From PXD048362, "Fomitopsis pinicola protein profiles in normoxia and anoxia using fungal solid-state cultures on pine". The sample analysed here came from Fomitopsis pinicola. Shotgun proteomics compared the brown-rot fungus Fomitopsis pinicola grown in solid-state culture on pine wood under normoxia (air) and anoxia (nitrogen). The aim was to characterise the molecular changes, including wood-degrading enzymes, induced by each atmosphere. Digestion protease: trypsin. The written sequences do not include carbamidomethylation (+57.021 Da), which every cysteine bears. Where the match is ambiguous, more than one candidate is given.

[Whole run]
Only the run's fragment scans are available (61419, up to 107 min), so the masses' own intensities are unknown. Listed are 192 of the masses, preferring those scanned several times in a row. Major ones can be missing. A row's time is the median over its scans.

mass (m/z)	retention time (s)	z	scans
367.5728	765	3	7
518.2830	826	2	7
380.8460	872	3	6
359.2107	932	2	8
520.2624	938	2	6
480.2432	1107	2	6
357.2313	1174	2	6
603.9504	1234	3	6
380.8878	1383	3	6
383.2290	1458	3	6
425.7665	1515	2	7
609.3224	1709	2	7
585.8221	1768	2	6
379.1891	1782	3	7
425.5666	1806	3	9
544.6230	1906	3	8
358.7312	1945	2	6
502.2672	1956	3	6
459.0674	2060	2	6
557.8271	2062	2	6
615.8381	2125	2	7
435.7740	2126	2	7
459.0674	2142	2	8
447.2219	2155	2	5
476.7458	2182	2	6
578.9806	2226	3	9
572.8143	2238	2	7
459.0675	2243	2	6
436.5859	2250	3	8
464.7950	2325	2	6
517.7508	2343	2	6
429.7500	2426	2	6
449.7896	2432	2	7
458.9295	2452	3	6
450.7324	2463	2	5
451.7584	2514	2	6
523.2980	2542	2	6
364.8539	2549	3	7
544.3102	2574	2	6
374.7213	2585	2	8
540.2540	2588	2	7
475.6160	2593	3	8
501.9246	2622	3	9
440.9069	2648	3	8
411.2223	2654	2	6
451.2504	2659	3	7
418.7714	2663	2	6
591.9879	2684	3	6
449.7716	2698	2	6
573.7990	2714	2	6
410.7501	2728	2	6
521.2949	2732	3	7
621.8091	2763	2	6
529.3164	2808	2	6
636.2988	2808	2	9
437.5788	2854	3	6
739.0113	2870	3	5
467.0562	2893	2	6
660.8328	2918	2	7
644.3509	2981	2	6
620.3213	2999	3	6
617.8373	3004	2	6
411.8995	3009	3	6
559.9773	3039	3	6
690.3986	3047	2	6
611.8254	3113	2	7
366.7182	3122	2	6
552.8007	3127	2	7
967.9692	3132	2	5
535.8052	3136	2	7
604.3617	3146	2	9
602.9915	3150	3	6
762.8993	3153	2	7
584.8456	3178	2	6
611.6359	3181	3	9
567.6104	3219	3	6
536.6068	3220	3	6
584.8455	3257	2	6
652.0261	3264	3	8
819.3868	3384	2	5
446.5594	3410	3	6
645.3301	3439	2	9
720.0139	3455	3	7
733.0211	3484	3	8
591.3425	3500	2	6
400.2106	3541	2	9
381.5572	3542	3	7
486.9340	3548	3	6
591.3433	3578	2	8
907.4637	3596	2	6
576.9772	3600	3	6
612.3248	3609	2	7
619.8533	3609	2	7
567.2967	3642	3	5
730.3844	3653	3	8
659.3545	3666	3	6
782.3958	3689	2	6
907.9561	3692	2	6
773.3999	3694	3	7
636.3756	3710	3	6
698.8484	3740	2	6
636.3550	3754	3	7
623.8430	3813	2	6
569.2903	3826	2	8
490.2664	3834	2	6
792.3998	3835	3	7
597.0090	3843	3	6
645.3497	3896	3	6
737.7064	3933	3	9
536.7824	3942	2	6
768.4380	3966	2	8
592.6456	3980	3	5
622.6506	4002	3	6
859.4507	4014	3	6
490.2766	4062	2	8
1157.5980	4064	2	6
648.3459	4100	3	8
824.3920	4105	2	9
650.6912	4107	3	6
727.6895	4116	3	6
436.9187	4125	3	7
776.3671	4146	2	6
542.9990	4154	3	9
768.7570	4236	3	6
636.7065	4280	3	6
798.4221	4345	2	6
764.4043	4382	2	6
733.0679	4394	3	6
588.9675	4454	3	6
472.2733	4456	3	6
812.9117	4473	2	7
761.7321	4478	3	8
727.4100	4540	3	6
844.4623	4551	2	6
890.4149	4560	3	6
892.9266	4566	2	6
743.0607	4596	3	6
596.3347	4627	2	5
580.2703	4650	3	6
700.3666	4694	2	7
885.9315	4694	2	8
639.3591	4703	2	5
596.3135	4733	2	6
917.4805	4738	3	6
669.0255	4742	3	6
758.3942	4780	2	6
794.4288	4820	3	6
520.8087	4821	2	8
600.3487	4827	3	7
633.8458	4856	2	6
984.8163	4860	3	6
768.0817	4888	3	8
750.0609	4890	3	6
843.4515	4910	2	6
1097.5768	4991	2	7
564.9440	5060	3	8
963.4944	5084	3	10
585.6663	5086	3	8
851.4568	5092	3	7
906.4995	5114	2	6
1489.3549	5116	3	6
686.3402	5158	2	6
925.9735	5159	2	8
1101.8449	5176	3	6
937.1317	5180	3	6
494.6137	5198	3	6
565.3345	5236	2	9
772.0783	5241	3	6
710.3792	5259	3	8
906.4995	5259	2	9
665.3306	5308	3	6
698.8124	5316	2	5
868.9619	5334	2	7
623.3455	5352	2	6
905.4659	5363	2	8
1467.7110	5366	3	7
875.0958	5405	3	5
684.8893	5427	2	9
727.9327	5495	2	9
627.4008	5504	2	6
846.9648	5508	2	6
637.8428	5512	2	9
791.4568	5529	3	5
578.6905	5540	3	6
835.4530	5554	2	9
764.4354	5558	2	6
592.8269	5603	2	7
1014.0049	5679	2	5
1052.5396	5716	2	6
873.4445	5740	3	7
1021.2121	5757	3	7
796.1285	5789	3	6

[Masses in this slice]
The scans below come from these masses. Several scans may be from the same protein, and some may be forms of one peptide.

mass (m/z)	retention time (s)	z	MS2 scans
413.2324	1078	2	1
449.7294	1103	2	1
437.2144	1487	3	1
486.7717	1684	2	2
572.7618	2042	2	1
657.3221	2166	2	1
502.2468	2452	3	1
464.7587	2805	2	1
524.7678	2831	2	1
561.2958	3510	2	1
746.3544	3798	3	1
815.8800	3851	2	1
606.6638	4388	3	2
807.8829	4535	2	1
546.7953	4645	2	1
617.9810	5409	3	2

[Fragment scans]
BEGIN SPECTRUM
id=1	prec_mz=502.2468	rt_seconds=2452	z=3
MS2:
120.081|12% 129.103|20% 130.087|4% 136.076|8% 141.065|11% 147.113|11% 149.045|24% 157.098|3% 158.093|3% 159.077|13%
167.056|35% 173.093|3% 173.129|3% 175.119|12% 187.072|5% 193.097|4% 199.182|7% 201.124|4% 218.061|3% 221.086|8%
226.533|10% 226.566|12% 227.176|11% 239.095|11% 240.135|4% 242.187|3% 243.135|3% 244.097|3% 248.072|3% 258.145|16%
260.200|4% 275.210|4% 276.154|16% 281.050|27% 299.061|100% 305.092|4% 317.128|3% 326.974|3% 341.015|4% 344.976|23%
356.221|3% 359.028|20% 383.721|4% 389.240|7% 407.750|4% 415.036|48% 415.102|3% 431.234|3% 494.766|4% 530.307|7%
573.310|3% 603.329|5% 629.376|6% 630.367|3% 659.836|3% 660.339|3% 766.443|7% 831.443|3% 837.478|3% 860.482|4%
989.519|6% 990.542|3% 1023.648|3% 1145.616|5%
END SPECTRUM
Shortlist: {"GEGYNFAHVVNAAR": "90%"}
Protein: GB1/RHD3-type G domain-containing protein (SEY1, S8G2Q9, Fomitopsis schrenkii)
Ions assigned: imm F 120.081, imm Y 136.076, y1-NH3 158.093, a2 159.077, y1 175.119, b2 187.072, b3 244.097, y7(2+) 383.721, y4 431.234, y5 530.307, y6 629.376, y12(2+) 659.836, y12(2+) isotope 660.339, y7 766.443, y8 837.478

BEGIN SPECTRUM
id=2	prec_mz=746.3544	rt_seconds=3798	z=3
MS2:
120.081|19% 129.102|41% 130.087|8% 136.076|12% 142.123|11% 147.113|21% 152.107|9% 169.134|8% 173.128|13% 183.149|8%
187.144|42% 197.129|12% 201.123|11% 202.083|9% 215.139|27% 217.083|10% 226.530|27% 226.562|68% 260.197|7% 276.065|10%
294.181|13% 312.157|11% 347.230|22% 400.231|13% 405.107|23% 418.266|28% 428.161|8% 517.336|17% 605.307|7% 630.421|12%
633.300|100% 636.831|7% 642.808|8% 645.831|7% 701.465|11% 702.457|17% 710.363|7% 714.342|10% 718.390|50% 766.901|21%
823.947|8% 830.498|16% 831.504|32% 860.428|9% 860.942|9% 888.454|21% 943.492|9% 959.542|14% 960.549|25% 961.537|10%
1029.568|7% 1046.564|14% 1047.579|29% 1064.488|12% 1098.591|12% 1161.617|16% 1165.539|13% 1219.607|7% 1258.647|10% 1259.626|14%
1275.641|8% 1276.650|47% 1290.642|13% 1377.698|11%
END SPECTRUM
Shortlist: {"CDEISSAALAEFSEQAKPQR": "90%"}
Protein: GB1/RHD3-type G domain-containing protein (SEY1, S8G2Q9, Fomitopsis schrenkii)
Ions assigned: imm F 120.081, b2 276.065, y3 400.231, b3 405.107, y11(2+) 645.831, y16(2+) 860.428, y8 943.492, y10 1219.607, y11 1290.642
Another precursor seems to contribute: LTDNSEEALVASLK/2 at m/z 745.39, with y1 147.113, b2 215.139, y2 260.197, y3 347.230, y4 418.266, y5 517.336, y6 630.421, y8 830.498, y9 959.542, y12 1275.641

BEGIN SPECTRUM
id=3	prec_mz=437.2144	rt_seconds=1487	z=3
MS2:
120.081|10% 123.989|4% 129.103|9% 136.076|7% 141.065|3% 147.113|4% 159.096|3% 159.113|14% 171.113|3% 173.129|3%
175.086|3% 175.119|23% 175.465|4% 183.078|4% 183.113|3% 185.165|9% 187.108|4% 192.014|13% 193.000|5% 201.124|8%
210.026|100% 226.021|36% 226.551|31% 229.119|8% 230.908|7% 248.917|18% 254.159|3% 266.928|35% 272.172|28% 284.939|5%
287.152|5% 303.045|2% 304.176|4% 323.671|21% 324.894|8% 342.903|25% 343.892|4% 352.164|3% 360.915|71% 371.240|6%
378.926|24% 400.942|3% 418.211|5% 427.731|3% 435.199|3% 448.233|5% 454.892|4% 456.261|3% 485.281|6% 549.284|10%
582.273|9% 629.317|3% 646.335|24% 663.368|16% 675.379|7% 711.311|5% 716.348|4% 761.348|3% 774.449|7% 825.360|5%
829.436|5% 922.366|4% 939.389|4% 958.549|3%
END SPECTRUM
Shortlist: {"FRYDENNVPR": "99%"}
Protein: GB1/RHD3-type G domain-containing protein (SEY1, S8G2Q9, Fomitopsis schrenkii)
Ions assigned: imm F 120.081, imm Y 136.076, y1 175.119, y2-H2O 254.159, y2 272.172, b2-NH3 287.152, b2 304.176, y3 371.240, y4 485.281, b4 582.273, b5 711.311, b6 825.360, b7-NH3 922.366, b7 939.389

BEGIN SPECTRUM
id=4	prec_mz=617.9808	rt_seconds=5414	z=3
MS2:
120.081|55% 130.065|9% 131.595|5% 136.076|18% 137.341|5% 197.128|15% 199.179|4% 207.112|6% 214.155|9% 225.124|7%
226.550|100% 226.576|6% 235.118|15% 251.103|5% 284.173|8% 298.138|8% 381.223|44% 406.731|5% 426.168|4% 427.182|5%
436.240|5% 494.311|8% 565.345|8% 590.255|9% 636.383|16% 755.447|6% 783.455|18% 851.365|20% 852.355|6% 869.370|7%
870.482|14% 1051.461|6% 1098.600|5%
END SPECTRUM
Shortlist: {"QLSDYFDLSFAALPHK": "99%"}
Protein: GB1/RHD3-type G domain-containing protein (SEY1, S8G2Q9, Fomitopsis schrenkii)
Ions assigned: imm F 120.081, imm Y 136.076, a2 214.155, b2-NH3 225.124, internal-PH 235.118, y2 284.173, y3 381.223, internal-DYF 426.168, b4-NH3 427.182, y4 494.311, y5 565.345, b5-NH3 590.255, y6 636.383, y7 783.455, b7-H2O 851.365, b7-NH3 852.355, b7 869.370, y8 870.482, b9-H2O 1051.461, y10 1098.600

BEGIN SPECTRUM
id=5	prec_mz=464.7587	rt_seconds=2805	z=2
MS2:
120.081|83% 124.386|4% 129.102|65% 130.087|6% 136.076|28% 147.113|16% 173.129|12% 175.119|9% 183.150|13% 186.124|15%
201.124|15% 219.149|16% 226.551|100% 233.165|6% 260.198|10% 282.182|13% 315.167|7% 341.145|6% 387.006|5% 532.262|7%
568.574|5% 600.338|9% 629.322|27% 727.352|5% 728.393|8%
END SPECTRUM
Shortlist: {"LSVPDIER": "80%"}
Protein: Galactose-1-phosphate uridylyltransferase (FOMPIDRAFT_1119608, S8FUA2, Fomitopsis schrenkii), if the peptide is right
Ions assigned: a2 173.129, y1 175.119, b2 201.124, b3-H2O 282.182, y5(2+) 315.167, y4 532.262, y5 629.322, y6 728.393

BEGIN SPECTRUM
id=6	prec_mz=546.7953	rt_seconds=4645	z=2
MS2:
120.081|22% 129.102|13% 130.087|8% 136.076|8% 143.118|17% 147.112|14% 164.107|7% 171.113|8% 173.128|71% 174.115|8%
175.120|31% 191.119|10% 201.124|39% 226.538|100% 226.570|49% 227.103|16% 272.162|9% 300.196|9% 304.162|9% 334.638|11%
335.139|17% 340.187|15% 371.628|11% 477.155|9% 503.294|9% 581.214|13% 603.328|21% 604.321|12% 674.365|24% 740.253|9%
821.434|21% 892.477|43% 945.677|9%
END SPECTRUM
Shortlist: {"SLAFAWIER": "99%"}
Protein: ubiquitinyl hydrolase 1 (FOMPIDRAFT_1148232, S8E2C4, Fomitopsis schrenkii)
Ions assigned: imm F 120.081, a2 173.128, y1 175.120, b2 201.124, b3 272.162, y2 304.162, y4 603.328, y5 674.365, y6 821.434, y7 892.477

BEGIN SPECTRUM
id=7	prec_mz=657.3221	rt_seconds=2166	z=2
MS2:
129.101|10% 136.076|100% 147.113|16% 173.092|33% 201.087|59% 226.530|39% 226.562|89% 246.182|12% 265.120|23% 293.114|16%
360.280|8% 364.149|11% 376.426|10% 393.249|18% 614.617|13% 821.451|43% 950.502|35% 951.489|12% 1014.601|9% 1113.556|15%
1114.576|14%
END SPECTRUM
Shortlist: {"AEYEGGSQVFVK": "99%"}
Protein: ubiquitinyl hydrolase 1 (FOMPIDRAFT_1148232, S8E2C4, Fomitopsis schrenkii)
Ions assigned: y1-H2O 129.101, imm Y 136.076, y1 147.113, a2 173.092, b2 201.087, y2 246.182, internal-EY-CO 265.120, internal-EY 293.114, b3 364.149, y3 393.249, y8 821.451, y9 950.502, y10 1113.556

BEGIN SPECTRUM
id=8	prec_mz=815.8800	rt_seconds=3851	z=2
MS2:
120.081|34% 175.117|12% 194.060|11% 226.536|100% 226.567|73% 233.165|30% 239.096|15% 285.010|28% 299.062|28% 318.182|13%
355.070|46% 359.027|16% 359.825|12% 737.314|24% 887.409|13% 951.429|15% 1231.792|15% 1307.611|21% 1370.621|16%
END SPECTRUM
Shortlist: {"LFGTNFDVM[Oxidation]AESQR": "90%"}
Protein: GB1/RHD3-type G domain-containing protein (SEY1, S8G2Q9, Fomitopsis schrenkii)
Ions assigned: imm F 120.081, y1 175.117, a2 233.165, b3 318.182, y6 737.314, y8 951.429, y12 1370.621

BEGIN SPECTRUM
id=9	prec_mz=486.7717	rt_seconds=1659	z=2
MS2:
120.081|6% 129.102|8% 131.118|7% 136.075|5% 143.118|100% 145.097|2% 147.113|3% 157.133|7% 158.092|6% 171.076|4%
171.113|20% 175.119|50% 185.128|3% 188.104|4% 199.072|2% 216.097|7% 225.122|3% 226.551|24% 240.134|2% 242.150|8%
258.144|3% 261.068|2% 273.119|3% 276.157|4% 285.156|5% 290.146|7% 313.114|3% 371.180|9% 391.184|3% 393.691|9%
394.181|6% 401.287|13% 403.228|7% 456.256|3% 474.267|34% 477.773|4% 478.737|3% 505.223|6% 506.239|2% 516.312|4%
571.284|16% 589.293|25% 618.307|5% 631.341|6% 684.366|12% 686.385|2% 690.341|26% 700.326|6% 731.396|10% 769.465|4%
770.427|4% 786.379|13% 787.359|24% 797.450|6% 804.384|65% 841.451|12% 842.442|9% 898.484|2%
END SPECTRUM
Shortlist: {"IQIINDEK": "90%"}
Protein: GB1/RHD3-type G domain-containing protein (SEY1, S8G2Q9, Fomitopsis schrenkii)
Ions assigned: y1-H2O 129.102, y1 147.113, b2-NH3 225.122, b2 242.150, y2-H2O 258.144, y2 276.157, y3 391.184, prec-H2O(2+) 477.773, y4 505.223, y5 618.307, y6 731.396, y7-H2O 841.451, y7-NH3 842.442
Another precursor seems to contribute: GINTDALDR/2 at m/z 487.75, with b2 171.113, y1 175.119, b3 285.156, y2 290.146, y3 403.228, y4 474.267, y5 589.293, y6 690.341, y7 804.384

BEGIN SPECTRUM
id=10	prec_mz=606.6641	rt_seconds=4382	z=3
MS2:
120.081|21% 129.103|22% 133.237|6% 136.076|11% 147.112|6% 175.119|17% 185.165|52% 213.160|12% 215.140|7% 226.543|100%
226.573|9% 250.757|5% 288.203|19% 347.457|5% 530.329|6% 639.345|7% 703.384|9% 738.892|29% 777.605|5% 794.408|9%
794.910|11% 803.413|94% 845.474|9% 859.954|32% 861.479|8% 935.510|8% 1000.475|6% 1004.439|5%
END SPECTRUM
Shortlist: {"VLEAQRFESEVLELR": "99%"}
Protein: GB1/RHD3-type G domain-containing protein (SEY1, S8G2Q9, Fomitopsis schrenkii)
Ions assigned: imm F 120.081, y1 175.119, a2 185.165, b2 213.160, y2 288.203, y4 530.329, y10(2+) 639.345, y11(2+) 703.384, y12(2+) 738.892, y13-H2O(2+) 794.408, y13-NH3(2+) 794.910, y13(2+) 803.413, y7 845.474, y14(2+) 859.954

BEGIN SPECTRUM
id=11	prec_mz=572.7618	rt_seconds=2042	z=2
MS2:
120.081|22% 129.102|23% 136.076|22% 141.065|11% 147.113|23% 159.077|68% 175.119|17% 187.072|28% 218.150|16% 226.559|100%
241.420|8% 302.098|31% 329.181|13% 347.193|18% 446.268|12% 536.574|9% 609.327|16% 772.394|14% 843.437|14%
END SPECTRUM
Shortlist: {"DADAYYVEAK": "99%"}
Protein: GB1/RHD3-type G domain-containing protein (SEY1, S8G2Q9, Fomitopsis schrenkii)
Ions assigned: y1-H2O 129.102, imm Y 136.076, y1 147.113, a2 159.077, b2 187.072, y2 218.150, b3 302.098, y3-H2O 329.181, y3 347.193, y4 446.268, y5 609.327, y6 772.394, y7 843.437

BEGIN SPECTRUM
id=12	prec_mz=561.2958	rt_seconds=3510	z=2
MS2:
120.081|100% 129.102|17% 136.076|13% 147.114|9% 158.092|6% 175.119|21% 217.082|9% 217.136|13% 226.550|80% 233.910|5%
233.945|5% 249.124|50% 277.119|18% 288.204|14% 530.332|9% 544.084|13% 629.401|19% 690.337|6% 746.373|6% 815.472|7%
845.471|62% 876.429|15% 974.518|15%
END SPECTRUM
Against scan 10, the neutral mass is about 696.39 Da lighter. Recurring here: scan 10's y1, y2, y4 and y7.
Shortlist: {"FESEVLELR": "99%"}
Protein: GB1/RHD3-type G domain-containing protein (SEY1, S8G2Q9, Fomitopsis schrenkii)
Ions assigned: imm F 120.081, y1-NH3 158.092, y1 175.119, internal-ES 217.082, a2 249.124, b2 277.119, y2 288.204, y4 530.332, y5 629.401, y7 845.471, y8 974.518

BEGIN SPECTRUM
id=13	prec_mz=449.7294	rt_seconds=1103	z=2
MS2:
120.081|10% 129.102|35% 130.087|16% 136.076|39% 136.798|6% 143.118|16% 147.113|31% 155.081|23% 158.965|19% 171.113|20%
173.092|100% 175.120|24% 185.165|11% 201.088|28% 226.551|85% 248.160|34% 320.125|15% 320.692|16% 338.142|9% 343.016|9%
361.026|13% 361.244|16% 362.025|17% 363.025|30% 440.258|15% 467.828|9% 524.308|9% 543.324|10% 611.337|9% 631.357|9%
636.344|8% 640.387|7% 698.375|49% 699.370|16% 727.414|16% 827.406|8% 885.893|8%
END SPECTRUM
Shortlist: {"AESSYLTK": "99%"}
Protein: GB1/RHD3-type G domain-containing protein (SEY1, S8G2Q9, Fomitopsis schrenkii)
Ions assigned: y1-H2O 129.102, y1-NH3 130.087, imm Y 136.076, y1 147.113, a2 173.092, b2 201.088, y2 248.160, y3 361.244, y4 524.308, y5 611.337, y6 698.375, y7 827.406

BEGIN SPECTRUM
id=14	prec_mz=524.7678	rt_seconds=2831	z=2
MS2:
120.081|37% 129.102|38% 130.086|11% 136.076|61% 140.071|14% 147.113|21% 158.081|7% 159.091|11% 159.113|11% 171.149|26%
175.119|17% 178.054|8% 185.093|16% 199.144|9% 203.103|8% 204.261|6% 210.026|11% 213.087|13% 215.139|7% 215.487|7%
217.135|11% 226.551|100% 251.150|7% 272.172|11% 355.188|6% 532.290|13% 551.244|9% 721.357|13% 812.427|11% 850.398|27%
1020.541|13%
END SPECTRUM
Shortlist: {"VVEGLGGMMR": "90%"}
Protein: GB1/RHD3-type G domain-containing protein (SEY1, S8G2Q9, Fomitopsis schrenkii)
Ions assigned: a2 171.149, y1 175.119, b2 199.144, y5 551.244, y7 721.357, y8 850.398

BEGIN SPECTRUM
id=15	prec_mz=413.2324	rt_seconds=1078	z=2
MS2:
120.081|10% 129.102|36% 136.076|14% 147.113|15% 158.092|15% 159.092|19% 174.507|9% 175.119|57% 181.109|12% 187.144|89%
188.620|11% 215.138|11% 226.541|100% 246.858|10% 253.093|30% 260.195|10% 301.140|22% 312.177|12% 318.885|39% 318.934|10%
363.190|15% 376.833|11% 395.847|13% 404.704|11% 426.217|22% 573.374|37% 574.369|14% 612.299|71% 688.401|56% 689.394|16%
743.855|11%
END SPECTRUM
Shortlist: {"HDLTLAR": "55%"}
Protein: Galactose-1-phosphate uridylyltransferase (FOMPIDRAFT_1119608, S8FUA2, Fomitopsis schrenkii), if the peptide is right
Ions assigned: y1-NH3 158.092, y1 175.119, b2 253.093, y5 573.374, y6 688.401

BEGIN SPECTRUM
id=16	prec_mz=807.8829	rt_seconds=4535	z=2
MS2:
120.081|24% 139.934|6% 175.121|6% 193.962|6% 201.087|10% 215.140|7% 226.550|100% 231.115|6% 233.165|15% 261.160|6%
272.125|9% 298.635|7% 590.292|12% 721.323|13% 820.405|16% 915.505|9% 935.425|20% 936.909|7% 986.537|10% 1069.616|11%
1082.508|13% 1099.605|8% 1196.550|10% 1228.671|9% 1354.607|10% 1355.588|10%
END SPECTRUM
Against scan 8, the neutral mass is about 15.99 Da lighter. The peaks in common include scan 8's y1. Moved by the same mass: that scan's y6 to 721.323, y8 to 935.425, y12 to 1354.607.
Shortlist: {"LFGTNFDVMAESQR": "99%"}
Protein: GB1/RHD3-type G domain-containing protein (SEY1, S8G2Q9, Fomitopsis schrenkii)
Ions assigned: imm F 120.081, y1 175.121, internal-AE 201.087, a2 233.165, b2 261.160, y5 590.292, y6 721.323, y7 820.405, y8 935.425, y9 1082.508, y10 1196.550, y12 1354.607

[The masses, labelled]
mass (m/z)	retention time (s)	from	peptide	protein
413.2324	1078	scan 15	HDLTLAR (uncertain)	Galactose-1-phosphate uridylyltransferase (S8FUA2), if the peptide is right
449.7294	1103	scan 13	AESSYLTK	SEY1
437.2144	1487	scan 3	FRYDENNVPR	SEY1
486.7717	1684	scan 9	IQIINDEK	SEY1
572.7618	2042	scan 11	DADAYYVEAK	SEY1
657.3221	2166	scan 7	AEYEGGSQVFVK	ubiquitinyl hydrolase 1 (S8E2C4)
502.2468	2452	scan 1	GEGYNFAHVVNAAR	SEY1
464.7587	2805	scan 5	LSVPDIER (uncertain)	Galactose-1-phosphate uridylyltransferase (S8FUA2), if the peptide is right
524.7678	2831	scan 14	VVEGLGGMMR	SEY1
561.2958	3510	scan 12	FESEVLELR	SEY1
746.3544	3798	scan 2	CDEISSAALAEFSEQAKPQR	SEY1
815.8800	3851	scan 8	LFGTNFDVM[Oxidation]AESQR	SEY1
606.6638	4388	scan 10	VLEAQRFESEVLELR	SEY1
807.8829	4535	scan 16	LFGTNFDVMAESQR	SEY1
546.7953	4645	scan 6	SLAFAWIER	ubiquitinyl hydrolase 1 (S8E2C4)
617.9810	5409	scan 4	QLSDYFDLSFAALPHK	SEY1

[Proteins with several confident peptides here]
- Scans 1, 2, 3, 4, 8, 9, 10, 11, 12, 13, 14 and 16: 11 peptides of GB1/RHD3-type G domain-containing protein (SEY1, S8G2Q9, Fomitopsis schrenkii). These scans cover residues 21-28, 70-83, 220-250, 307-326, 334-343, 409-422, 513-520, 571-580 and 658-667 of its 779 residues.
- Scans 6 and 7: 2 peptides of ubiquitinyl hydrolase 1 (FOMPIDRAFT_1148232, S8E2C4, Fomitopsis schrenkii). These scans cover residues 60-71 and 97-105 of its 303 residues.